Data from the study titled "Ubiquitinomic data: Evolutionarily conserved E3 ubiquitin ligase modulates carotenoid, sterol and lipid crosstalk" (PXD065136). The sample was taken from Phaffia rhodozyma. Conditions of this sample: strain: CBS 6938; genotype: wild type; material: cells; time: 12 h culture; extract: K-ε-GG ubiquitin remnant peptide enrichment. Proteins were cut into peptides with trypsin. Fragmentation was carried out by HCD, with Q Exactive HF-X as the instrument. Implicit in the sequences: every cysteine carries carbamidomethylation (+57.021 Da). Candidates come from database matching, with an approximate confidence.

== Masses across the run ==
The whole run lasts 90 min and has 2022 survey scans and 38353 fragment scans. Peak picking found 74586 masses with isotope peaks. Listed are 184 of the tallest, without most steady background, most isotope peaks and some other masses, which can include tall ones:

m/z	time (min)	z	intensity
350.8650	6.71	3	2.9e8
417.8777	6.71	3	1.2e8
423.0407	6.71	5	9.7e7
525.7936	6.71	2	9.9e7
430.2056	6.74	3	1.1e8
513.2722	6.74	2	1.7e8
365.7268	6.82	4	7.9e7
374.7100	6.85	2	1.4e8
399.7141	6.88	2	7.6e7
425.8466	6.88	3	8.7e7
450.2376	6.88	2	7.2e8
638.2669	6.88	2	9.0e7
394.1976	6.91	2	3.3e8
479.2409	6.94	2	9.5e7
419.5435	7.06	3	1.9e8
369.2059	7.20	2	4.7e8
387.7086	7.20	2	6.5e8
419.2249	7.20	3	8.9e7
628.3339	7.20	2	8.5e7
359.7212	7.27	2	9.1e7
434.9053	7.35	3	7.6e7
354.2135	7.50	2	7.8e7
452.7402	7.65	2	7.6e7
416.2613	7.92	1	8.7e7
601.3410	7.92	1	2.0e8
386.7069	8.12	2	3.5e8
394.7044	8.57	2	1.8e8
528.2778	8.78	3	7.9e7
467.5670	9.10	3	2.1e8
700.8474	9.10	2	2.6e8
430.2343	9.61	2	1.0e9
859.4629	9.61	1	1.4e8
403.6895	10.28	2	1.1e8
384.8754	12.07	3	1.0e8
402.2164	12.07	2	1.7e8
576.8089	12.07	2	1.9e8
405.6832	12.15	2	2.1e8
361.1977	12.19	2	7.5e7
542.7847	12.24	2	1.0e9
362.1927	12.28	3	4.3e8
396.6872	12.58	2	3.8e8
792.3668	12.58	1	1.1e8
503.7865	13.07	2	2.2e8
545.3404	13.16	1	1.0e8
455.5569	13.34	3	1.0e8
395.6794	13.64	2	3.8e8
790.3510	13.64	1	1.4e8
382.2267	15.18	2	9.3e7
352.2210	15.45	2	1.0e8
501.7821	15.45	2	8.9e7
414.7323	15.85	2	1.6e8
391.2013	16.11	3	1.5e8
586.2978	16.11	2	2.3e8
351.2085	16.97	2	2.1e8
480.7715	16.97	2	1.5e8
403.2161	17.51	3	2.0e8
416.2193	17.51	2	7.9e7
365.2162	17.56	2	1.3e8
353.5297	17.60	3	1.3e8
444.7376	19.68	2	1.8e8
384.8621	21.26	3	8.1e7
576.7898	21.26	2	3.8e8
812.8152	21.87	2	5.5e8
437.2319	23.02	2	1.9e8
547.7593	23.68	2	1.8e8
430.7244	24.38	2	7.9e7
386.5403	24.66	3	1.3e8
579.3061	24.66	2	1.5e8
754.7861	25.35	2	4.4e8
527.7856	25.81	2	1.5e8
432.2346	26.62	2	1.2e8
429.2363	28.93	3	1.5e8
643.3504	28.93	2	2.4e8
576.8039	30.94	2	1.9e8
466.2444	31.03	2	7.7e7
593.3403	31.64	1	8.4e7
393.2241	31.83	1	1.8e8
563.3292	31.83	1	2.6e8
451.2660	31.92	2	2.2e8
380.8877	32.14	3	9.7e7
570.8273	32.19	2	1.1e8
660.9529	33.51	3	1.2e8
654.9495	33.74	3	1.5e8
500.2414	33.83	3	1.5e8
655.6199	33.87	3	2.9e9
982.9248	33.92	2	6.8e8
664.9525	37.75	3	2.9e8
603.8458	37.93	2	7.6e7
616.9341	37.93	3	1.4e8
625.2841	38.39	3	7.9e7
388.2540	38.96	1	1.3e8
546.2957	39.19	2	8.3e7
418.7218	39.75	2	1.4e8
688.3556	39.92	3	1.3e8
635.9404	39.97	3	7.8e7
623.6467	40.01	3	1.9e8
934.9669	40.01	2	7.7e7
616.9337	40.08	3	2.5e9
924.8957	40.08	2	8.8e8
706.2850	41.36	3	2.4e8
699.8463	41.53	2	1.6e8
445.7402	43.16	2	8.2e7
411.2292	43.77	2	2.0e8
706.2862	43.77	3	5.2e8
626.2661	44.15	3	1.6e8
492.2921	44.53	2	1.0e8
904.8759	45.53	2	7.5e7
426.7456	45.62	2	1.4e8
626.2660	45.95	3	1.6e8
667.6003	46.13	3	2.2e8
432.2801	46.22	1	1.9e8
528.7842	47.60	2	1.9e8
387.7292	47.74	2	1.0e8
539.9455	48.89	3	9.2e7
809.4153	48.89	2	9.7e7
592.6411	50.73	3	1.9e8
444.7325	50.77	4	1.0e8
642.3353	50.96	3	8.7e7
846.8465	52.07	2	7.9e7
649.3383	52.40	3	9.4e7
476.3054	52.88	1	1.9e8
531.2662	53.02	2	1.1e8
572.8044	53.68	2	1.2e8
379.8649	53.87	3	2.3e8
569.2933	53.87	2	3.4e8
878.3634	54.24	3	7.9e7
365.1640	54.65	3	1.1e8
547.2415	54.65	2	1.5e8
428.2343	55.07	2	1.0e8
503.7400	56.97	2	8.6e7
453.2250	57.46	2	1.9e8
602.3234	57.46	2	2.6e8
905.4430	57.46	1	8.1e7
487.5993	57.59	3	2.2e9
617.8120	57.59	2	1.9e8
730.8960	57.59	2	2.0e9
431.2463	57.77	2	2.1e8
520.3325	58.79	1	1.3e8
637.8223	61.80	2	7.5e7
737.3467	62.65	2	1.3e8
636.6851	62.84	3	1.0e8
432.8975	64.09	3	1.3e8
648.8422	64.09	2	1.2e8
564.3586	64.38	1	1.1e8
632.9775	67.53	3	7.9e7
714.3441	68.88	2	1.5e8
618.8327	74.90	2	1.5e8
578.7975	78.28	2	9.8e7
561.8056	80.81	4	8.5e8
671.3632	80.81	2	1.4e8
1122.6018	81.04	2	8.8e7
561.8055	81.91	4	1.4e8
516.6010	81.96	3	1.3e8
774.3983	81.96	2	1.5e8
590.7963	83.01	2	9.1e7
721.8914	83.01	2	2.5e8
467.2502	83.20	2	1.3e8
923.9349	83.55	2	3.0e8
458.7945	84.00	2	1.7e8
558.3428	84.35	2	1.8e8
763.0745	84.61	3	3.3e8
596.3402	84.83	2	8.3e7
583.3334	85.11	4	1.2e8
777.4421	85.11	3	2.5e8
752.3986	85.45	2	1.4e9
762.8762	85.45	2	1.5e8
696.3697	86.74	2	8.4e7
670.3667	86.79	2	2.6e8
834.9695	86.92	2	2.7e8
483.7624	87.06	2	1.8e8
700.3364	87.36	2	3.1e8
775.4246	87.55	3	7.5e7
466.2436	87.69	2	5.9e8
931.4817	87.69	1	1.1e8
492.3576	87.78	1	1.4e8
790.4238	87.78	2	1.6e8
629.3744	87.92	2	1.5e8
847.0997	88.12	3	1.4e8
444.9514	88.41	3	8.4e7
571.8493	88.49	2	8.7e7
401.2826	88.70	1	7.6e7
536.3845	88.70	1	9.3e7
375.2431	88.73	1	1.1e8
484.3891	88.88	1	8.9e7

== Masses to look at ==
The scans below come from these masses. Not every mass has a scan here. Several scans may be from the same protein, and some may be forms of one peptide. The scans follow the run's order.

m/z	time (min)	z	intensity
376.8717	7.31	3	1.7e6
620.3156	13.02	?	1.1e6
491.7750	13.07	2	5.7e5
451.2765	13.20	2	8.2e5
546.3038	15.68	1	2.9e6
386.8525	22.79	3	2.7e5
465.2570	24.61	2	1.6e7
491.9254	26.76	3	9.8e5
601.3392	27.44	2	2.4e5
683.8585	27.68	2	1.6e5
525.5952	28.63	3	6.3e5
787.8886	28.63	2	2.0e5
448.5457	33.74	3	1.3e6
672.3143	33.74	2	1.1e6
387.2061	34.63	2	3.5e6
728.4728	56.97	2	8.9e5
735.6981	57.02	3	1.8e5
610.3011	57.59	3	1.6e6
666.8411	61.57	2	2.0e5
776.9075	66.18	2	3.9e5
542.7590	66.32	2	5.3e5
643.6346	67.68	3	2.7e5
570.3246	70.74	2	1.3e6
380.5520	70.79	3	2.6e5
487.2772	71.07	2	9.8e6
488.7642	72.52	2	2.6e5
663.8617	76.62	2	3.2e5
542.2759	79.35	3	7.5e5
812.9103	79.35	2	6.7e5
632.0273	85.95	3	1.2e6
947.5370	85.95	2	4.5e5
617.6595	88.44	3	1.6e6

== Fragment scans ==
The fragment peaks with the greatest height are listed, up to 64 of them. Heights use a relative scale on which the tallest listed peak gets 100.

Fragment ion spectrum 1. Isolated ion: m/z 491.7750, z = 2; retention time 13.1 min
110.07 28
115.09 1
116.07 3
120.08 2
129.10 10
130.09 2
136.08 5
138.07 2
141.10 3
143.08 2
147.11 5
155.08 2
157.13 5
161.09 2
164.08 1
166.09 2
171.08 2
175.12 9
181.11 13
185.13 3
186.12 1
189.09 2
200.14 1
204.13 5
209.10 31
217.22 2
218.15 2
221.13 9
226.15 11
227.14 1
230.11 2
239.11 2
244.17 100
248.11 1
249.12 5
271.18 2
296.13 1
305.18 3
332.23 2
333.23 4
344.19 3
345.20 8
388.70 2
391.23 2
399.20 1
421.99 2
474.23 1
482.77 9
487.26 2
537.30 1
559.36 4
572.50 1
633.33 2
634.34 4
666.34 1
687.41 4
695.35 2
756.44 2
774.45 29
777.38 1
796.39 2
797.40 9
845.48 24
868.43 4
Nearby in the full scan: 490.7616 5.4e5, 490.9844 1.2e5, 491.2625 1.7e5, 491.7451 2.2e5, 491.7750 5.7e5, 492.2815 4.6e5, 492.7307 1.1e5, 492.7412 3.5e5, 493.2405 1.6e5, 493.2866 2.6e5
Fragment matches:
| m/z | ion |
|---|---|
| 175.12 | y1 |
| 559.36 | y5 |
| 687.41 | y6 |
| 774.45 | y7 |
| 845.48 | y8 |
| 209.10 | b2 |
| 296.13 | b3 |
| 695.35 | b7 |
| 271.18 | y2-17 |
| 756.44 | y7-18 |
| 181.11 | a2 |
| 482.77 | precursor-18^2+ |
| 110.07 | H immonium |
Match: HASQSAIIR, 0.99

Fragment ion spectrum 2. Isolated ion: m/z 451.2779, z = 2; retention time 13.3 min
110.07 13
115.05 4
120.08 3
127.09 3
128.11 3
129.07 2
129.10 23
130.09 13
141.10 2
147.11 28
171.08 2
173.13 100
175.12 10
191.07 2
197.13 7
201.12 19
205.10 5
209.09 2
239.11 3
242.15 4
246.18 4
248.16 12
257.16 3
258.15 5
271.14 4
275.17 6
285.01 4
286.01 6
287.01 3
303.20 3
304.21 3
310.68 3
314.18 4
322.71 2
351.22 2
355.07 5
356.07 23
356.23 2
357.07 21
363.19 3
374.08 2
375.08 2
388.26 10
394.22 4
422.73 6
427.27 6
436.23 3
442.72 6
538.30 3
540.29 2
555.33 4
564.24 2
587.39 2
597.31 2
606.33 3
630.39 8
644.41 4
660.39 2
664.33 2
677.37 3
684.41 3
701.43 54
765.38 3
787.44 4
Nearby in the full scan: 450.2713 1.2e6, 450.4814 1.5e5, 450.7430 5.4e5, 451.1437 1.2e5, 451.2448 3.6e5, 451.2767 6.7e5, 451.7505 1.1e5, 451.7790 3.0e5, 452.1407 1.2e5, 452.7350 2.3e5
Fragment matches:
| m/z | ion |
|---|---|
| 147.11 | y1 |
| 275.17 | y2 |
| 388.26 | y3 |
| 630.39 | y4 |
| 701.43 | y5 |
| 351.22 | y5^2+ |
| 201.12 | b2 |
| 129.10 | y1-18 |
| 130.09 | y1-17 |
| 257.16 | y2-18 |
| 258.15 | y2-17 |
| 684.41 | y5-17 |
| 173.13 | a2 |
| 242.15 | int(LQ) |
| 314.18 | int(AK[GG]) |
| 356.23 | int(K[GG]L) |
| 427.27 | int(IAK[GG]) |
| 555.33 | int(AK[GG]LQ) |
Match: SIAK[GG]LQK, 0.99

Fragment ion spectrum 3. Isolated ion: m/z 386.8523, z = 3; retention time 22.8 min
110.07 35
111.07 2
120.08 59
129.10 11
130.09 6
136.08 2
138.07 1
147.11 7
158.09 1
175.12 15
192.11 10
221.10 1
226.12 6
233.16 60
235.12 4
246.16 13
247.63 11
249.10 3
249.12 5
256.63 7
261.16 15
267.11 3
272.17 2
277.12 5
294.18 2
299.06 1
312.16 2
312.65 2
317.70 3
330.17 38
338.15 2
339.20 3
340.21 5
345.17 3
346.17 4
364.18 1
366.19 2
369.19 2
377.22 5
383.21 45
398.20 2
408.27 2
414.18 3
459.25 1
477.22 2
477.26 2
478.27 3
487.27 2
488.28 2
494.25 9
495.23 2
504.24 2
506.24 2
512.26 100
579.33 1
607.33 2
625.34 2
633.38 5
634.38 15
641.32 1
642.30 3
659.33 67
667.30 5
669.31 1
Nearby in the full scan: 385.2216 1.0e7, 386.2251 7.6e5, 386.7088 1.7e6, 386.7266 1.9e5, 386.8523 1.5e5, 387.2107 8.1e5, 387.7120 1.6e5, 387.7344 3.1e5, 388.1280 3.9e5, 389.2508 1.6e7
Fragment matches:
| m/z | ion |
|---|---|
| 175.12 | y1 |
| 246.16 | y2 |
| 504.24 | y4 |
| 667.30 | y5 |
| 398.20 | y6^2+ |
| 506.24 | y8^2+ |
| 249.12 | b2 |
| 158.09 | y1-17 |
| 120.08 | F immonium |
| 136.08 | Y immonium |
Match: FTDKYEEAR, 0.95

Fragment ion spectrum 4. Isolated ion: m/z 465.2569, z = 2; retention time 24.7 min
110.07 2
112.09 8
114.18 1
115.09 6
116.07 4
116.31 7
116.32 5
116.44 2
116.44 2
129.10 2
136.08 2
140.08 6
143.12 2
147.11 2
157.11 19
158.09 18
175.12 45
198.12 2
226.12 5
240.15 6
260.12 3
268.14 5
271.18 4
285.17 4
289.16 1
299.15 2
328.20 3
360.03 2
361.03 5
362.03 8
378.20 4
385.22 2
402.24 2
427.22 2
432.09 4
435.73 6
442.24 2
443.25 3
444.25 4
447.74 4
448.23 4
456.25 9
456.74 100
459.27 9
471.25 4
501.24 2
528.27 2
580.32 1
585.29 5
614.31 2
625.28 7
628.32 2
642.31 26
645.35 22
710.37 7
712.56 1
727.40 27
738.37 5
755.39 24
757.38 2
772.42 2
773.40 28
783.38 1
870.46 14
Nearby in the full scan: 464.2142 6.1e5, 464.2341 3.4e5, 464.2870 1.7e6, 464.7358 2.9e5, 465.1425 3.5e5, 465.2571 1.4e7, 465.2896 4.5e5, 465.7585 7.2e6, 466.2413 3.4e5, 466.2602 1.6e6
Fragment matches:
| m/z | ion |
|---|---|
| 175.12 | y1 |
| 402.24 | y4 |
| 459.27 | y5 |
| 645.35 | y6 |
| 773.40 | y7 |
| 285.17 | b2 |
| 471.25 | b3 |
| 528.27 | b4 |
| 585.29 | b5 |
| 642.31 | b6 |
| 755.39 | b7 |
| 378.20 | b7^2+ |
| 157.11 | y1-18 |
| 158.09 | y1-17 |
| 271.18 | y2-17 |
| 328.20 | y3-17 |
| 385.22 | y4-17 |
| 442.24 | y5-17 |
| 628.32 | y6-17 |
| 268.14 | b2-17 |
| 625.28 | b6-17 |
| 738.37 | b7-17 |
| 443.25 | a3 |
| 614.31 | a6 |
| 727.40 | a7 |
| 456.25 | precursor-18^2+ |
| 456.74 | precursor-17^2+ |
| 112.09 | R-17 immonium |
Match: RQWGGGLR, 0.99

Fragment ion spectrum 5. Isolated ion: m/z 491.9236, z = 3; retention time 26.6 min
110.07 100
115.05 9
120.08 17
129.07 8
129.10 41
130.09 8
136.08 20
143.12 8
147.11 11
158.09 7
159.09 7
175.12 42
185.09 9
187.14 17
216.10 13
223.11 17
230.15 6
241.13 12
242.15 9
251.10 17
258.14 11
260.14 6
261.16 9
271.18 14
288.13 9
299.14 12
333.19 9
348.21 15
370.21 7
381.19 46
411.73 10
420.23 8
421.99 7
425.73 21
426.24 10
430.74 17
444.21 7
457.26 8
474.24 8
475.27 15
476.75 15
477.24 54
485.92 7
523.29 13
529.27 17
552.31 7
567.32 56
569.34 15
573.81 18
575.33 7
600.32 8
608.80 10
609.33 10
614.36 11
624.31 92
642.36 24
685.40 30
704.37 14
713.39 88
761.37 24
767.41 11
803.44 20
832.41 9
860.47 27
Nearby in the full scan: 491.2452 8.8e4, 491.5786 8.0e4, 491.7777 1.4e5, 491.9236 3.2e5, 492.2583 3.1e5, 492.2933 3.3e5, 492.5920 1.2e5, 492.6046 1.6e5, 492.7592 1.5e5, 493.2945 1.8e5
Fragment matches:
| m/z | ion |
|---|---|
| 175.12 | y1 |
| 477.24 | y4 |
| 624.31 | y5 |
| 761.37 | y6 |
| 381.19 | y6^2+ |
| 832.41 | y7 |
| 608.80 | y11^2+ |
| 529.27 | b5 |
| 642.36 | b6 |
| 713.39 | b7 |
| 425.73 | b8^2+ |
| 158.09 | y1-17 |
| 241.13 | b2-17 |
| 614.36 | a6 |
| 685.40 | a7 |
| 485.92 | precursor-18^3+ |
| 185.09 | int(PS) |
| 216.10 | int(NT) |
| 110.07 | H immonium |
| 120.08 | F immonium |
Match: TRPSSLAHFSNTR, 0.99

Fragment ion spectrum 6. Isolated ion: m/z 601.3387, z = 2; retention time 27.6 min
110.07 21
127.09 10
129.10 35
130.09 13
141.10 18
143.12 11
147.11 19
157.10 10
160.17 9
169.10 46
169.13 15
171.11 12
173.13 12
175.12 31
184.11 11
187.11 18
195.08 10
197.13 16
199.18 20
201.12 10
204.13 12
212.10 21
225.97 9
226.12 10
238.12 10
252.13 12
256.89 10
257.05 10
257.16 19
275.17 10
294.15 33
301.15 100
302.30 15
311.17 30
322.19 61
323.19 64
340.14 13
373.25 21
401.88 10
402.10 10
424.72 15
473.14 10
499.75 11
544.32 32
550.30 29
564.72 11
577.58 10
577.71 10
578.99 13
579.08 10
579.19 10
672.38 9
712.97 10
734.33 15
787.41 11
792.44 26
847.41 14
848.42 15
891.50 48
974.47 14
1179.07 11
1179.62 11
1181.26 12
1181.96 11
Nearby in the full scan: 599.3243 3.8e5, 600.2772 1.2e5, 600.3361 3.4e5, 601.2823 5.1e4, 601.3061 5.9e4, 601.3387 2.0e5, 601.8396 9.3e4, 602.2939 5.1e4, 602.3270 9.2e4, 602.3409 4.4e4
Fragment matches:
| m/z | ion |
|---|---|
| 147.11 | y1 |
| 275.17 | y2 |
| 550.30 | y4 |
| 792.44 | y5 |
| 891.50 | y6 |
| 544.32 | y8^2+ |
| 212.10 | b2 |
| 311.17 | b3 |
| 129.10 | y1-18 |
| 130.09 | y1-17 |
| 257.16 | y2-18 |
| 195.08 | b2-17 |
| 294.15 | b3-17 |
| 184.11 | a2 |
Match: NPVVK[GG]FQQK, 0.99

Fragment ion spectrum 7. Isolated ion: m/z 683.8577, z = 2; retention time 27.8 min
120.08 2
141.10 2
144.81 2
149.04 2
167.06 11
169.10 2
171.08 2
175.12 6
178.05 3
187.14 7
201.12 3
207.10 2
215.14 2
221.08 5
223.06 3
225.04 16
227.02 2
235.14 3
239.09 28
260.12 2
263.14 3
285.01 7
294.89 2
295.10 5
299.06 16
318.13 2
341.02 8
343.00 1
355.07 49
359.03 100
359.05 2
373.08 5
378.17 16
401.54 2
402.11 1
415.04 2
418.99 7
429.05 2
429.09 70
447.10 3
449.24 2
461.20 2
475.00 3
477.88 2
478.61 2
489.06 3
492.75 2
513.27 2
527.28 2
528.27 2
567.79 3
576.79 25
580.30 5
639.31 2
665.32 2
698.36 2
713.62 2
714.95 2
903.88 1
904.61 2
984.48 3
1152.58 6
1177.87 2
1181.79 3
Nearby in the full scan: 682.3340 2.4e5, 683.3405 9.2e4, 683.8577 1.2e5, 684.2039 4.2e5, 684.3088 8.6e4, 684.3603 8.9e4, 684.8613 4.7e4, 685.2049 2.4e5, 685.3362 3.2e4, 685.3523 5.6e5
Fragment matches:
| m/z | ion |
|---|---|
| 175.12 | y1 |
| 698.36 | y6 |
| 984.48 | y9 |
| 492.75 | y9^2+ |
| 528.27 | y10^2+ |
| 1152.58 | y11 |
| 576.79 | y11^2+ |
| 215.14 | b2 |
| 567.79 | y11-18^2+ |
| 187.14 | a2 |
Match: TLPAGTQSHALDR, 0.90

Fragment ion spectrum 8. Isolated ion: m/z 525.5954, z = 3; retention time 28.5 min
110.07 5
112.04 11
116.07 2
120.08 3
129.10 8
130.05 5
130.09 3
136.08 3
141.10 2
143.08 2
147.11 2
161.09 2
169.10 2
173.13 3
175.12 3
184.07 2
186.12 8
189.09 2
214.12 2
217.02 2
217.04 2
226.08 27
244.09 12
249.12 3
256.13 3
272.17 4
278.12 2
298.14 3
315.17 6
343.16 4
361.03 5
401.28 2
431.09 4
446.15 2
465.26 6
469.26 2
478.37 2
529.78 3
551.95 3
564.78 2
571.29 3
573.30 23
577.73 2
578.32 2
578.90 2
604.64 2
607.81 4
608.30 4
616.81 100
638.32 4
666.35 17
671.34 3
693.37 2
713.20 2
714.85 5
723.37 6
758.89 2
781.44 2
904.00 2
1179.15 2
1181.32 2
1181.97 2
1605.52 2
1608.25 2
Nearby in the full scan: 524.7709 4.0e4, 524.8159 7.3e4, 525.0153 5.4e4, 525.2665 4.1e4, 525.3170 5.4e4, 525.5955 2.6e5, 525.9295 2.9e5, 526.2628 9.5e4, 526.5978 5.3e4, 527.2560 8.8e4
Fragment matches:
| m/z | ion |
|---|---|
| 175.12 | y1 |
| 272.17 | y2 |
| 465.26 | y6^2+ |
| 529.78 | y7^2+ |
| 573.30 | y8^2+ |
| 616.81 | y9^2+ |
| 666.35 | y10^2+ |
| 723.37 | y11^2+ |
| 130.05 | b1 |
| 244.09 | b2 |
| 343.16 | b3 |
| 781.44 | y5-17 |
| 564.78 | y8-17^2+ |
| 607.81 | y9-18^2+ |
| 608.30 | y9-17^2+ |
| 714.85 | y11-17^2+ |
| 226.08 | b2-18 |
| 315.17 | a3 |
| 186.12 | int(NV-28) |
| 214.12 | int(NV) |
Match: [Acetyl]-SNVSSEMK[GG]QRPR, 0.99

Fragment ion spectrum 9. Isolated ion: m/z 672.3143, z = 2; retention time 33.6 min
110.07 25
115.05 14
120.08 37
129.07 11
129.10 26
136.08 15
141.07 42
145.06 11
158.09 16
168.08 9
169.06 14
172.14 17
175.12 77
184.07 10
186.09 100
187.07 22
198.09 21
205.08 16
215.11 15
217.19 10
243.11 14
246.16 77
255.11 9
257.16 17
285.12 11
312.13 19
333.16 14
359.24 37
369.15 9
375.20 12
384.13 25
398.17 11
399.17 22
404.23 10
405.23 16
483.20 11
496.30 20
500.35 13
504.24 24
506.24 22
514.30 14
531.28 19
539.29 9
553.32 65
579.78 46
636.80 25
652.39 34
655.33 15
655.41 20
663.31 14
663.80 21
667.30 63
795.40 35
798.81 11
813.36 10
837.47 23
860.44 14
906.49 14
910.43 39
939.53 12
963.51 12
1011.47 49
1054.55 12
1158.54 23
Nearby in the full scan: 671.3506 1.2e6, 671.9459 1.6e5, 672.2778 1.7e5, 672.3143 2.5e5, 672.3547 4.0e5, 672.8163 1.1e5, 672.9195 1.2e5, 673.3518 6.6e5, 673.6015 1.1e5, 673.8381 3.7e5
Relative to scan 3, the neutral mass is about 185.08 Da heavier. The peaks in common include that scan's y1, y2, y4, y5 and y8^2+.
Fragment matches:
| m/z | ion |
|---|---|
| 175.12 | y1 |
| 246.16 | y2 |
| 375.20 | y3 |
| 504.24 | y4 |
| 667.30 | y5 |
| 795.40 | y6 |
| 910.43 | y7 |
| 1011.47 | y8 |
| 506.24 | y8^2+ |
| 1158.54 | y9 |
| 579.78 | y9^2+ |
| 636.80 | y10^2+ |
| 186.09 | b2 |
| 333.16 | b3 |
| 169.06 | b2-17 |
| 158.09 | a2 |
| 663.31 | precursor-18^2+ |
| 663.80 | precursor-17^2+ |
| 120.08 | F immonium |
| 136.08 | Y immonium |
Match: ANFTDKYEEAR, 0.99

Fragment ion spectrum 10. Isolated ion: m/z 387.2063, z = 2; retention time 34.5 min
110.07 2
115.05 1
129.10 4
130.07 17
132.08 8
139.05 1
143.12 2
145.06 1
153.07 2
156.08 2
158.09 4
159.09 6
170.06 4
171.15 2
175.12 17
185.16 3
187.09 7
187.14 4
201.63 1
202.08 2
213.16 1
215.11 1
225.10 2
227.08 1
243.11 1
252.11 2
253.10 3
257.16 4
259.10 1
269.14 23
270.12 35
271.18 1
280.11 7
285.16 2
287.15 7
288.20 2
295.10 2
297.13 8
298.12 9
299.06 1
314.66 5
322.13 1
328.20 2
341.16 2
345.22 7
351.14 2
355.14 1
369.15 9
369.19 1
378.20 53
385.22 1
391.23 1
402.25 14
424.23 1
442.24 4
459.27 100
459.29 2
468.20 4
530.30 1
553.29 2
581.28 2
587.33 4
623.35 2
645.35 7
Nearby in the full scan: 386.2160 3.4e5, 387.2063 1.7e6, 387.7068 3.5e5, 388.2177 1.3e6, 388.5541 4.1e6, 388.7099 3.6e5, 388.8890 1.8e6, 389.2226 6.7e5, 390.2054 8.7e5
Relative to scan 4, this peptide measures about 156.10 Da lighter. The peaks in common include that scan's y1, y4, y5 and y6.
Fragment matches:
| m/z | ion |
|---|---|
| 175.12 | y1 |
| 288.20 | y2 |
| 345.22 | y3 |
| 402.25 | y4 |
| 201.63 | y4^2+ |
| 459.27 | y5 |
| 645.35 | y6 |
| 158.09 | y1-17 |
| 271.18 | y2-17 |
| 328.20 | y3-17 |
| 385.22 | y4-17 |
| 442.24 | y5-17 |
| 314.66 | y6-17^2+ |
| 297.13 | b2-18 |
| 298.12 | b2-17 |
| 355.14 | b3-17 |
| 468.20 | b5-18 |
| 581.28 | b6-18 |
| 287.15 | a2 |
| 378.20 | precursor-18^2+ |
| 115.05 | int(GG) |
| 285.16 | int(GGGL) |
| 159.09 | W immonium |
Match: QWGGGLR, 0.99

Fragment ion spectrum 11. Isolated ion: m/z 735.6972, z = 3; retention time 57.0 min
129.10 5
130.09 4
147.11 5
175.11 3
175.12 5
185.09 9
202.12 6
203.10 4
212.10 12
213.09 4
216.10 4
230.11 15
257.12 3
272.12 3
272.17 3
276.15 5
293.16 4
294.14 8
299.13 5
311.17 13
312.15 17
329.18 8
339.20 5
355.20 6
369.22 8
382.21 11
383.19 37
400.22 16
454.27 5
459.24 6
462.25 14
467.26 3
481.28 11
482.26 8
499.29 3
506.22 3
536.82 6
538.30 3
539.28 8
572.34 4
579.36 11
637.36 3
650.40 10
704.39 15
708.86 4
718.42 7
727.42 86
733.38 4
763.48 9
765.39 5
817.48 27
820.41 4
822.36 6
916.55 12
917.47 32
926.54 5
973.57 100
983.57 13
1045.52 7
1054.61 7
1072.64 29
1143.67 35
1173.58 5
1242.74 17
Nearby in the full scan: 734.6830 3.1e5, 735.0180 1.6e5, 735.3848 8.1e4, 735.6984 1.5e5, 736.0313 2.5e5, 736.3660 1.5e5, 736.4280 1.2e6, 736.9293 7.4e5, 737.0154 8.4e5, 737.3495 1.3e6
Fragment matches:
| m/z | ion |
|---|---|
| 175.12 | y1 |
| 272.17 | y2 |
| 733.38 | y7 |
| 820.41 | y8 |
| 917.47 | y9 |
| 459.24 | y9^2+ |
| 1045.52 | y10 |
| 1173.58 | y11 |
| 203.10 | b2 |
| 822.36 | b8 |
| 185.09 | b2-18 |
| 272.12 | b3-18 |
| 506.22 | b5-18 |
| 175.11 | a2 |
Match: TTSYAPSNPLQQPSSTATTPR, 0.90

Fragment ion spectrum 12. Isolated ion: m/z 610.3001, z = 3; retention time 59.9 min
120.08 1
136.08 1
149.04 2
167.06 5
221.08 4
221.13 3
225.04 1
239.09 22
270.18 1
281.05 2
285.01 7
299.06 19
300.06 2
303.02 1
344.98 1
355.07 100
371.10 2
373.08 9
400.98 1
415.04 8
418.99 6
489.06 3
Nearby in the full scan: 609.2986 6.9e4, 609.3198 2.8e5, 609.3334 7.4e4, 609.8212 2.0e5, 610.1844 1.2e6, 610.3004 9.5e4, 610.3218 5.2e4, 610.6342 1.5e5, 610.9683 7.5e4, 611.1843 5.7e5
Fragment matches:
| m/z | ion |
|---|---|
| 221.13 | a2 |
| 120.08 | F immonium |
| 136.08 | Y immonium |
Match: TFPANEISKGQYTMK[GG], 0.50; else TFPANEISK[GG]GQYTMK, 0.10; else something unlisted, 0.40
The peaks do not settle the modification site.

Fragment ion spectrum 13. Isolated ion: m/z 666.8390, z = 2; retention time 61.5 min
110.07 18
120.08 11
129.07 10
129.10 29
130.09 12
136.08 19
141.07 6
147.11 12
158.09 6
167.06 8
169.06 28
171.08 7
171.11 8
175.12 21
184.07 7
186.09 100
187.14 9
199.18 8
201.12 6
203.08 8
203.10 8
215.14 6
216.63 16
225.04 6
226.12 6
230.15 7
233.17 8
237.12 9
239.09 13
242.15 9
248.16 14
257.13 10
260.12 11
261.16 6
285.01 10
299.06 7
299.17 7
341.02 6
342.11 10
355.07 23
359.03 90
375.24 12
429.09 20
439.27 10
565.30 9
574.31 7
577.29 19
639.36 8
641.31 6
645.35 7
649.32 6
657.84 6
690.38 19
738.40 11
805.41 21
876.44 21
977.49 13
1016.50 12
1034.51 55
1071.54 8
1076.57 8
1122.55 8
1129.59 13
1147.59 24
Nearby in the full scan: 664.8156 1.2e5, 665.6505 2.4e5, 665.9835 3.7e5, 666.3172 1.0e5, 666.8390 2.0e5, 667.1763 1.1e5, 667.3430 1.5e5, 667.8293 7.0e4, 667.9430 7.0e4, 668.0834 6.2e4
Fragment matches:
| m/z | ion |
|---|---|
| 175.12 | y1 |
| 375.24 | y3 |
| 577.29 | y5 |
| 690.38 | y6 |
| 805.41 | y7 |
| 876.44 | y8 |
| 977.49 | y9 |
| 1034.51 | y10 |
| 1147.59 | y11 |
| 186.09 | b2 |
| 299.17 | b3 |
| 1016.50 | y10-18 |
| 1129.59 | y11-18 |
| 565.30 | y11-18^2+ |
| 169.06 | b2-17 |
| 158.09 | a2 |
| 657.84 | precursor-18^2+ |
| 171.11 | int(IG) |
| 201.12 | int(IS) |
| 242.15 | int(QI) |
Match: GQIGTADISDLSR, 0.99

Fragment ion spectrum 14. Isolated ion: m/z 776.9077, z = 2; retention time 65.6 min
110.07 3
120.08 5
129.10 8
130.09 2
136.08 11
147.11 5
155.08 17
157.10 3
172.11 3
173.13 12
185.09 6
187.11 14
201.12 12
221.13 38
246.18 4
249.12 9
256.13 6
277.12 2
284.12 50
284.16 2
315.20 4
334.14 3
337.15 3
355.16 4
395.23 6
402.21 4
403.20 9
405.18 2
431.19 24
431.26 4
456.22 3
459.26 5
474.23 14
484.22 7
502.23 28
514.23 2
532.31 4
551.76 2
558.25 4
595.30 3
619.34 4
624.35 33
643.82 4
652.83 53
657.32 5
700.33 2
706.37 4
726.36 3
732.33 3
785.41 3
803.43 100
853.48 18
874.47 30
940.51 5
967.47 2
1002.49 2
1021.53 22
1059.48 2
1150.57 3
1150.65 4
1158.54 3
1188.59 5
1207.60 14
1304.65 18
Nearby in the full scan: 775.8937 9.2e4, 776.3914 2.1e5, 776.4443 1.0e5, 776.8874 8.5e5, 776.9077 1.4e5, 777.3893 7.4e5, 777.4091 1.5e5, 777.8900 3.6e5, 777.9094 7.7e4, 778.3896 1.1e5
Fragment matches:
| m/z | ion |
|---|---|
| 147.11 | y1 |
| 459.26 | y4 |
| 853.48 | y8 |
| 940.51 | y9 |
| 1150.65 | y11 |
| 624.35 | y12^2+ |
| 700.33 | b7 |
| 129.10 | y1-18 |
| 130.09 | y1-17 |
Match: SMSPPLSPPLSPQSK, 0.90
Probably co-isolated: TFPGEFAPSSTGQVK (2+, m/z 776.89): y2 246.18, b2 249.12, b4 403.20, y4 431.26, y5 532.31, y6 619.34, y7 706.37, y8 803.43, y9 874.47, y10 1021.53, y11 1150.57, y12 1207.60, y13 1304.65

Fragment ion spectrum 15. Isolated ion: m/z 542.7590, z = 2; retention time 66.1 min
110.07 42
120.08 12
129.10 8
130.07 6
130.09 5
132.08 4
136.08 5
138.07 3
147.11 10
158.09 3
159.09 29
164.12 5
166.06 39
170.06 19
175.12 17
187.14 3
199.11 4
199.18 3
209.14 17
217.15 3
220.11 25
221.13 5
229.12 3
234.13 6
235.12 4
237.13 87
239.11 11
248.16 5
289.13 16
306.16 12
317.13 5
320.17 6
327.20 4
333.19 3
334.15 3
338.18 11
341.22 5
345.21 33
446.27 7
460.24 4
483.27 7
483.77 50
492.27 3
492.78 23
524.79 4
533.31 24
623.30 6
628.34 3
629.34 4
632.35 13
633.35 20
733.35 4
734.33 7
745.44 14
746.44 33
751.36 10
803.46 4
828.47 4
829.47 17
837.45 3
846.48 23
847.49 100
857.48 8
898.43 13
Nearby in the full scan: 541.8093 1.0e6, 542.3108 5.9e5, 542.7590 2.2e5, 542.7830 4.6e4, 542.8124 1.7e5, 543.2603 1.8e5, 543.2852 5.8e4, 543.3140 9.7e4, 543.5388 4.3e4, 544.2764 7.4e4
Fragment matches:
| m/z | ion |
|---|---|
| 147.11 | y1 |
| 248.16 | y2 |
| 345.21 | y3 |
| 460.24 | y4 |
| 623.30 | y5 |
| 751.36 | y6 |
| 898.43 | y7 |
| 334.15 | b2 |
| 129.10 | y1-18 |
| 130.09 | y1-17 |
| 327.20 | y3-18 |
| 733.35 | y6-18 |
| 734.33 | y6-17 |
| 306.16 | a2 |
| 120.08 | F immonium |
| 136.08 | Y immonium |
| 159.09 | W immonium |
Match: WFQYDPTK, 0.99
Probably co-isolated: VHTLWSALR (2+, m/z 541.81): y1 175.12, b2 237.13, b3 338.18, y4 446.27, y5 632.35, y6 745.44, y7 846.48

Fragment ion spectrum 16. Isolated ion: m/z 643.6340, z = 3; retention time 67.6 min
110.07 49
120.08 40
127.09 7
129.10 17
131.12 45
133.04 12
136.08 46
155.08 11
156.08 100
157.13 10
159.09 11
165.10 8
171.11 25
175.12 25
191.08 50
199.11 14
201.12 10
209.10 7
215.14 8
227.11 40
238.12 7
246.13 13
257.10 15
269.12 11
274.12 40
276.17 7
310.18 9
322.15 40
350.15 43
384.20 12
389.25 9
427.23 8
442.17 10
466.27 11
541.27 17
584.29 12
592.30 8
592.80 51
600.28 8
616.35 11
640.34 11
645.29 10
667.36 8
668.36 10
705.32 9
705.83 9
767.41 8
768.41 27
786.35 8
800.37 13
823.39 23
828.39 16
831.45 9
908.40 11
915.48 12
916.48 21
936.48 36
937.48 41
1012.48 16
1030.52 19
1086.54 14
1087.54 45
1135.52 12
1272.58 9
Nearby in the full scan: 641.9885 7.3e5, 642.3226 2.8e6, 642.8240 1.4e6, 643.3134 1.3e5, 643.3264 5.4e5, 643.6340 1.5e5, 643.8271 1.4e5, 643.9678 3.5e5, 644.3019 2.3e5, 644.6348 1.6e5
Fragment matches:
| m/z | ion |
|---|---|
| 156.08 | y1 |
| 227.11 | y2 |
| 427.23 | y4 |
| 541.27 | y5 |
| 640.34 | y6 |
| 800.37 | y7 |
| 1135.52 | y10 |
| 1272.58 | y11 |
| 705.32 | y12^2+ |
| 828.39 | y14^2+ |
| 908.40 | y15^2+ |
| 274.12 | b2 |
| 645.29 | b10^2+ |
| 209.10 | y2-18 |
| 786.35 | b13-18^2+ |
| 246.13 | a2 |
| 384.20 | int(FVH) |
| 110.07 | H immonium |
| 120.08 | F immonium |
| 133.04 | C(cam) immonium |
| 705.83 | y12^2+ isotope |
Match: LCFVHHSTFCVNSLAH, 0.99

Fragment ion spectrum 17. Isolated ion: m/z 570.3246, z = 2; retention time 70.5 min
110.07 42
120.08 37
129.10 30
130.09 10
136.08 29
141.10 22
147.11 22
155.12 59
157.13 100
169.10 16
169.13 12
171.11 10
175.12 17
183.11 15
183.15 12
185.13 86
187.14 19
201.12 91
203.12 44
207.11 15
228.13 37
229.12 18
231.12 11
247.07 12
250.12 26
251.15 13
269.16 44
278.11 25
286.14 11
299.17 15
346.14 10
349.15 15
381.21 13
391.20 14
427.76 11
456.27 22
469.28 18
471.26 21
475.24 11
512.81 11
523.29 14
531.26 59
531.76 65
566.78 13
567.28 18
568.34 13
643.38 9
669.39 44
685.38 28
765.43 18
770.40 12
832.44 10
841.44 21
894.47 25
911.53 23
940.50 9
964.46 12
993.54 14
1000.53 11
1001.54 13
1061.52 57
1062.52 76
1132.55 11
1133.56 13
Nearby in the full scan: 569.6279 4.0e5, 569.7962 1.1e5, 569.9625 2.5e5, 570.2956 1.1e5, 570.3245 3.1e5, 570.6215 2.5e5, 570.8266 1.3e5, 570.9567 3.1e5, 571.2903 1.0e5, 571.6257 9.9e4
Fragment matches:
| m/z | ion |
|---|---|
| 269.16 | y2 |
| 469.28 | y4 |
| 568.34 | y5 |
| 669.39 | y6 |
| 911.53 | y7 |
| 456.27 | y7^2+ |
| 512.81 | y8^2+ |
| 229.12 | b2 |
| 471.26 | b3 |
| 251.15 | y2-18 |
| 201.12 | a2 |
| 110.07 | H immonium |
Match: DIK[GG]TVSLHL, 0.99

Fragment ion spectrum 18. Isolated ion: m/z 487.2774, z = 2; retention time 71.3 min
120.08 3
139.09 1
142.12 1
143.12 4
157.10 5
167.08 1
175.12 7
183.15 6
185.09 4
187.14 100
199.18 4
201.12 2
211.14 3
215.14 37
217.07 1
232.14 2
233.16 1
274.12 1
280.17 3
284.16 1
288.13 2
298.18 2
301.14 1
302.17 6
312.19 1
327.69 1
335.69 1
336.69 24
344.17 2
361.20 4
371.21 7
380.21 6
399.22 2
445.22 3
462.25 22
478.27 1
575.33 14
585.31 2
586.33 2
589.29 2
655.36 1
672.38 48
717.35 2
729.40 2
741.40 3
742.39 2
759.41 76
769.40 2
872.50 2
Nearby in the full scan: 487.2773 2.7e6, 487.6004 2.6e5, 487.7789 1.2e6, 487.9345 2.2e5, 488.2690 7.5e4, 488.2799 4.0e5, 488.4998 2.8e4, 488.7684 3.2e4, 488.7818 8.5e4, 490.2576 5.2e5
Fragment matches:
| m/z | ion |
|---|---|
| 175.12 | y1 |
| 361.20 | y2 |
| 462.25 | y3 |
| 575.33 | y4 |
| 672.38 | y5 |
| 336.69 | y5^2+ |
| 759.41 | y6 |
| 380.21 | y6^2+ |
| 872.50 | y7 |
| 215.14 | b2 |
| 302.17 | b3 |
| 399.22 | b4 |
| 344.17 | y2-17 |
| 445.22 | y3-17 |
| 655.36 | y5-17 |
| 327.69 | y5-18^2+ |
| 741.40 | y6-18 |
| 742.39 | y6-17 |
| 371.21 | y6-18^2+ |
| 284.16 | b3-18 |
| 187.14 | a2 |
| 478.27 | precursor-18^2+ |
| 157.10 | int(SP-28) |
| 167.08 | int(SP-18) |
| 183.15 | int(PI-28) |
| 185.09 | int(SP) |
| 201.12 | int(LS) |
| 211.14 | int(PI) |
| 280.17 | int(LSP-18) |
| 288.13 | int(TW) |
| 298.18 | int(LSP) |
| 312.19 | int(PIT) |
Match: TLSPITWR, 0.99

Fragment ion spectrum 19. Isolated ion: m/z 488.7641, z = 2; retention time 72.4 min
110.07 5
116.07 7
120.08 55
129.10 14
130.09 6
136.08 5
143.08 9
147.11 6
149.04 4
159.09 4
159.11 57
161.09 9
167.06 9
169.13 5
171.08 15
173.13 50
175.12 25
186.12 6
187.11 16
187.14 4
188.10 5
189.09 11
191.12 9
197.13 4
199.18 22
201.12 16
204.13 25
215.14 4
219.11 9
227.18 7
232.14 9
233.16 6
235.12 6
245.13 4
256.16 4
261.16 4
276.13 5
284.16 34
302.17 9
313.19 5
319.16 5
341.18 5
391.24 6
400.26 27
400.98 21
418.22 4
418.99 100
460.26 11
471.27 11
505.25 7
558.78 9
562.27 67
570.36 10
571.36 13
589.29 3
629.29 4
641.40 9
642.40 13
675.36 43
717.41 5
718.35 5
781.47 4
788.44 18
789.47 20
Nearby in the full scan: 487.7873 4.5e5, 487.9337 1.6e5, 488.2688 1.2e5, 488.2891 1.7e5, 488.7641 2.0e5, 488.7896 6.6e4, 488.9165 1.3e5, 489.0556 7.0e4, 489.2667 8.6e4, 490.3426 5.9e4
Fragment matches:
| m/z | ion |
|---|---|
| 175.12 | y1 |
| 232.14 | y2 |
| 418.22 | y3 |
| 505.25 | y4 |
| 562.27 | y5 |
| 675.36 | y6 |
| 788.44 | y7 |
| 189.09 | b2 |
| 302.17 | b3 |
| 171.08 | b2-18 |
| 284.16 | b3-18 |
| 161.09 | a2 |
| 159.09 | W immonium |
Match: STLLGSWGR, 0.99

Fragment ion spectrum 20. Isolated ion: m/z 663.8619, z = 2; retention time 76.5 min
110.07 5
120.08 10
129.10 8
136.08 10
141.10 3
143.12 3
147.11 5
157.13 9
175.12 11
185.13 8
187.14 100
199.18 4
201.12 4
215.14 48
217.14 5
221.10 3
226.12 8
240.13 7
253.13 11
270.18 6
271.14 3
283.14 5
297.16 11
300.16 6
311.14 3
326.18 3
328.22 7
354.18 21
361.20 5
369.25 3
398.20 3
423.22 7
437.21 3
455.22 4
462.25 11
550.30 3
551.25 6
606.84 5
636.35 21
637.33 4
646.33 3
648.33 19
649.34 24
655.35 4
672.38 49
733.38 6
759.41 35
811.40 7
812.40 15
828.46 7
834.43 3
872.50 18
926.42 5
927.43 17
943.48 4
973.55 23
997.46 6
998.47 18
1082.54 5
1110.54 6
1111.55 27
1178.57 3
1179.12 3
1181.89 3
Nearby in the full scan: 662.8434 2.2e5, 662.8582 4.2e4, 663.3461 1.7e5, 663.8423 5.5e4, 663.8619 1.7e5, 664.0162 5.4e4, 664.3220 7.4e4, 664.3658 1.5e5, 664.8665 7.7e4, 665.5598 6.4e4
Against scan 18, this peptide measures about 353.17 Da heavier. Recurring here: that scan's y1, y2, y3, y5, y6 and y7. Shifted by that mass: that scan's b3 to 655.35 (b5 here).
Fragment matches:
| m/z | ion |
|---|---|
| 175.12 | y1 |
| 361.20 | y2 |
| 462.25 | y3 |
| 672.38 | y5 |
| 759.41 | y6 |
| 872.50 | y7 |
| 973.55 | y8 |
| 354.18 | b2 |
| 455.22 | b3 |
| 655.35 | b5 |
| 437.21 | b3-18 |
| 550.30 | b4-18 |
| 637.33 | b5-18 |
| 326.18 | a2 |
Match: [Gln->pyro-Glu]-QK[GG]TLSPITWR, 0.99
Probably co-isolated: TILADYPQFEK (2+, m/z 662.84): y1 147.11, b2 215.14, b3 328.22, y3 423.22, y5 648.33, y6 811.40, y7 926.42, y8 997.46, y9 1110.54, b10 1178.57

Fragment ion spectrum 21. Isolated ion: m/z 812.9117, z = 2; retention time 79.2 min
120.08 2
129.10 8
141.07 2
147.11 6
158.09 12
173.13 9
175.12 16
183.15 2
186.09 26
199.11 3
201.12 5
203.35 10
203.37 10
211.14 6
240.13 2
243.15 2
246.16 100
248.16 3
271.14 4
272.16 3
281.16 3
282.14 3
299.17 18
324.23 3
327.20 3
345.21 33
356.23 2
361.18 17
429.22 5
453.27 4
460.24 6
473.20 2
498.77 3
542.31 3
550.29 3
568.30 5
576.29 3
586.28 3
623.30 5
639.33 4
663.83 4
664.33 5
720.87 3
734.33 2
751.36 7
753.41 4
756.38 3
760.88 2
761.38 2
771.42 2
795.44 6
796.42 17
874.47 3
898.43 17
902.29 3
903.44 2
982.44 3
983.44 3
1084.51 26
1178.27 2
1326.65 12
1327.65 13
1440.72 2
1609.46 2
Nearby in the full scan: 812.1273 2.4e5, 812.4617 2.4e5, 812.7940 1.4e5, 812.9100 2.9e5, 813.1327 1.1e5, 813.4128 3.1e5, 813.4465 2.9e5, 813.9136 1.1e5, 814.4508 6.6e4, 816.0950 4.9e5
Against scan 15, the neutral mass is about 540.31 Da heavier. Recurring here: that scan's y1, y2, y3, y4, y5, y6 and y7.
Fragment matches:
| m/z | ion |
|---|---|
| 147.11 | y1 |
| 248.16 | y2 |
| 345.21 | y3 |
| 460.24 | y4 |
| 623.30 | y5 |
| 751.36 | y6 |
| 898.43 | y7 |
| 1084.51 | y8 |
| 1326.65 | y9 |
| 663.83 | y9^2+ |
| 186.09 | b2 |
| 299.17 | b3 |
| 129.10 | y1-18 |
| 327.20 | y3-18 |
| 734.33 | y6-17 |
| 281.16 | b3-18 |
| 282.14 | b3-17 |
| 158.09 | a2 |
| 542.31 | int(IK[GG]W) |
| 576.29 | int(K[GG]WF) |
| 120.08 | F immonium |
| 664.33 | y9^2+ isotope |
| 1327.65 | y9 isotope |
Match: NAIK[GG]WFQYDPTK, 0.99

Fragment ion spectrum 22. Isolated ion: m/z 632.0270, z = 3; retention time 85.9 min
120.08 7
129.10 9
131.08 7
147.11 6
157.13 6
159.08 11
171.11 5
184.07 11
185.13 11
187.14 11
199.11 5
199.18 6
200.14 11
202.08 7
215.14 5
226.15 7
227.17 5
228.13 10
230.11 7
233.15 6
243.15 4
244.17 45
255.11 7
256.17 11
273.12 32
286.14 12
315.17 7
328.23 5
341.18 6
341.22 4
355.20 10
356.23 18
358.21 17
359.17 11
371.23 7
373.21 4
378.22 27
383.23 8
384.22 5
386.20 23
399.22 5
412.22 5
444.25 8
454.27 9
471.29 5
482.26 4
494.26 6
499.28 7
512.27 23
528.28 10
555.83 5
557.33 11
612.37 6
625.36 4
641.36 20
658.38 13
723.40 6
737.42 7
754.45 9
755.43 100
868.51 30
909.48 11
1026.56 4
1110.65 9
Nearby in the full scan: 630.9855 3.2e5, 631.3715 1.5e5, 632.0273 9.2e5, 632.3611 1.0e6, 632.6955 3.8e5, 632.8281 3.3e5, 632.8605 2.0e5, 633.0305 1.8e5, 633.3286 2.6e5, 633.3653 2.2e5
Fragment matches:
| m/z | ion |
|---|---|
| 147.11 | y1 |
| 244.17 | y2 |
| 373.21 | y3 |
| 444.25 | y4 |
| 557.33 | y5 |
| 658.38 | y6 |
| 755.43 | y7 |
| 378.22 | y7^2+ |
| 868.51 | y8 |
| 1110.65 | y9 |
| 555.83 | y9^2+ |
| 612.37 | y10^2+ |
| 159.08 | b2 |
| 273.12 | b3 |
| 386.20 | b4 |
| 499.28 | b5 |
| 1026.56 | b9 |
| 129.10 | y1-18 |
| 226.15 | y2-18 |
| 355.20 | y3-18 |
| 737.42 | y7-18 |
| 255.11 | b3-18 |
| 482.26 | b5-17 |
| 131.08 | a2 |
| 358.21 | a4 |
| 471.29 | a5 |
| 157.13 | int(LA-28) |
| 171.11 | int(LG) |
| 184.07 | int(SN-18) |
| 185.13 | int(LA) |
| 187.14 | int(TL-28) |
| 199.11 | int(PT) |
| 199.18 | int(LL-28) |
| 200.14 | int(NL-28) |
| 202.08 | int(SN) |
| 215.14 | int(TL) |
| 227.17 | int(LL) |
| 228.13 | int(NL) |
| 286.14 | int(LGD) |
| 315.17 | int(SNL) |
| 328.23 | int(IK[GG]-28) |
| 341.22 | int(NLL) |
| 356.23 | int(IK[GG]) |
| 383.23 | int(PTLA) |
| 399.22 | int(LLGD) |
| 512.27 | int(PTLAE) |
| 528.28 | int(GDIK[GG]) |
Match: ASNLLGDIK[GG]LPTLAEPK, 0.99

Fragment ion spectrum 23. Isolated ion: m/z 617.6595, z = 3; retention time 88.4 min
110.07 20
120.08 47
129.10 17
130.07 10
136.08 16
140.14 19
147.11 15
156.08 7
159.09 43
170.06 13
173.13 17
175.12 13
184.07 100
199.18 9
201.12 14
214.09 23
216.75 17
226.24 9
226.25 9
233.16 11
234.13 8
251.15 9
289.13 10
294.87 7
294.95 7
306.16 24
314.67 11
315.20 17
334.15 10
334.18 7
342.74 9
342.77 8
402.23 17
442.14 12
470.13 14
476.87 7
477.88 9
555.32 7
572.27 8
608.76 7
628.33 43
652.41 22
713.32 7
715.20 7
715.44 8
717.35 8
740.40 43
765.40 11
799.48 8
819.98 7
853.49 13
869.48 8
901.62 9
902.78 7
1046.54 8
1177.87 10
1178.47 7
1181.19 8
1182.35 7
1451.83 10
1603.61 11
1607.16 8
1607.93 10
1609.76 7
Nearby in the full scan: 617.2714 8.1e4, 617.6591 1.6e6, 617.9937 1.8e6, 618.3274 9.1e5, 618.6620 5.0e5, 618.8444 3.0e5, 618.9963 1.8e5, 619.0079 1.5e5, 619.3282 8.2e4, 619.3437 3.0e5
Fragment matches:
| m/z | ion |
|---|---|
| 147.11 | y1 |
| 555.32 | y5 |
| 740.40 | y7 |
| 853.49 | y8 |
| 334.15 | b2 |
| 129.10 | y1-18 |
| 306.16 | a2 |
| 334.18 | int(IYG) |
| 110.07 | H immonium |
| 120.08 | F immonium |
| 136.08 | Y immonium |
| 159.09 | W immonium |
Match: WFIYGMSLIGQASHLK, 0.90

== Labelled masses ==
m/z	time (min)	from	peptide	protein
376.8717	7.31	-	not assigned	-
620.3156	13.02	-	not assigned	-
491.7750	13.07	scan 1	HASQSAIIR	Uncharacterized protein (A0A0F7SXQ5)
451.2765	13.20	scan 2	SIAK[GG]LQK	60S ribosomal protein L8 (A0A0F7SPL4)
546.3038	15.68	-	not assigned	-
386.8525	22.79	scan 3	FTDKYEEAR	60S ribosomal protein L8 (A0A0F7SPL4)
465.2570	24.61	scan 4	RQWGGGLR	60S ribosomal protein L8 (A0A0F7SPL4)
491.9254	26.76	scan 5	TRPSSLAHFSNTR	Uncharacterized protein (A0A0F7SXQ5)
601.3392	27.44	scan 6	NPVVK[GG]FQQK	stearoyl-CoA 9-desaturase (A0A0F7SQH3)
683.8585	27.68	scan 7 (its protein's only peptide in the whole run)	TLPAGTQSHALDR	Polynucleotide kinase 3' phosphatase (A0A0F7SQ51) (rests on one peptide)
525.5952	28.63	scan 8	[Acetyl]-SNVSSEMK[GG]QRPR	stearoyl-CoA 9-desaturase (A0A0F7SQH3)
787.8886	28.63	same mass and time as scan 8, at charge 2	[Acetyl]-SNVSSEMK[GG]QRPR	stearoyl-CoA 9-desaturase (A0A0F7SQH3)
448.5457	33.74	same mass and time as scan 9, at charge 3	ANFTDKYEEAR	60S ribosomal protein L8 (A0A0F7SPL4)
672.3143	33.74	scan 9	ANFTDKYEEAR	60S ribosomal protein L8 (A0A0F7SPL4)
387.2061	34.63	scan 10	QWGGGLR	60S ribosomal protein L8 (A0A0F7SPL4)
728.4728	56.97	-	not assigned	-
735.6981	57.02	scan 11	TTSYAPSNPLQQPSSTATTPR	Uncharacterized protein (A0A0F7SXQ5)
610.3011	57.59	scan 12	TFPANEISKGQYTMK[GG] (only a guess)	stearoyl-CoA 9-desaturase (A0A0F7SQH3), if the peptide is right
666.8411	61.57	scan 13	GQIGTADISDLSR	stearoyl-CoA 9-desaturase (A0A0F7SQH3)
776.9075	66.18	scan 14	SMSPPLSPPLSPQSK	stearoyl-CoA 9-desaturase (A0A0F7SQH3)
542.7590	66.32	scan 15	WFQYDPTK	stearoyl-CoA 9-desaturase (A0A0F7SQH3)
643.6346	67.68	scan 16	LCFVHHSTFCVNSLAH	stearoyl-CoA 9-desaturase (A0A0F7SQH3)
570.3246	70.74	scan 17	DIK[GG]TVSLHL	60S ribosomal protein L8 (A0A0F7SPL4)
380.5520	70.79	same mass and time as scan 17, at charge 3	DIK[GG]TVSLHL	60S ribosomal protein L8 (A0A0F7SPL4)
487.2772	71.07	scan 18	TLSPITWR	stearoyl-CoA 9-desaturase (A0A0F7SQH3)
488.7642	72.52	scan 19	STLLGSWGR	Uncharacterized protein (A0A0F7SXQ5)
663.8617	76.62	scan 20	[Gln->pyro-Glu]-QK[GG]TLSPITWR	stearoyl-CoA 9-desaturase (A0A0F7SQH3)
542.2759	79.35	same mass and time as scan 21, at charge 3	NAIK[GG]WFQYDPTK	stearoyl-CoA 9-desaturase (A0A0F7SQH3)
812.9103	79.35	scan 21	NAIK[GG]WFQYDPTK	stearoyl-CoA 9-desaturase (A0A0F7SQH3)
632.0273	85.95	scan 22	ASNLLGDIK[GG]LPTLAEPK	stearoyl-CoA 9-desaturase (A0A0F7SQH3)
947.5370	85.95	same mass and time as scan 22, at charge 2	ASNLLGDIK[GG]LPTLAEPK	stearoyl-CoA 9-desaturase (A0A0F7SQH3)
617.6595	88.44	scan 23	WFIYGMSLIGQASHLK	stearoyl-CoA 9-desaturase (A0A0F7SQH3)

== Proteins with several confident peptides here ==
- Scans 1, 5, 11 and 19: 4 peptides of Uncharacterized protein (A0A0F7SXQ5, Phaffia rhodozyma). These scans cover residues 29-37, 135-155, 173-181 and 717-729 of its 1366 residues.
- Scans 2, 3, 4, 9, 10 and 17: 6 peptides of 60S ribosomal protein L8 (A0A0F7SPL4, Phaffia rhodozyma). These scans cover residues 223-241, 245-251 and 259-267 of its 267 residues.
- Scans 6, 8, 13, 14, 15, 16, 18, 20, 21, 22 and 23: 11 peptides of stearoyl-CoA 9-desaturase (A0A0F7SQH3, Phaffia rhodozyma). These scans cover residues 2-45, 67-76, 201-222, 259-274 and 315-342 of its 568 residues. Scan 12 may belong here too.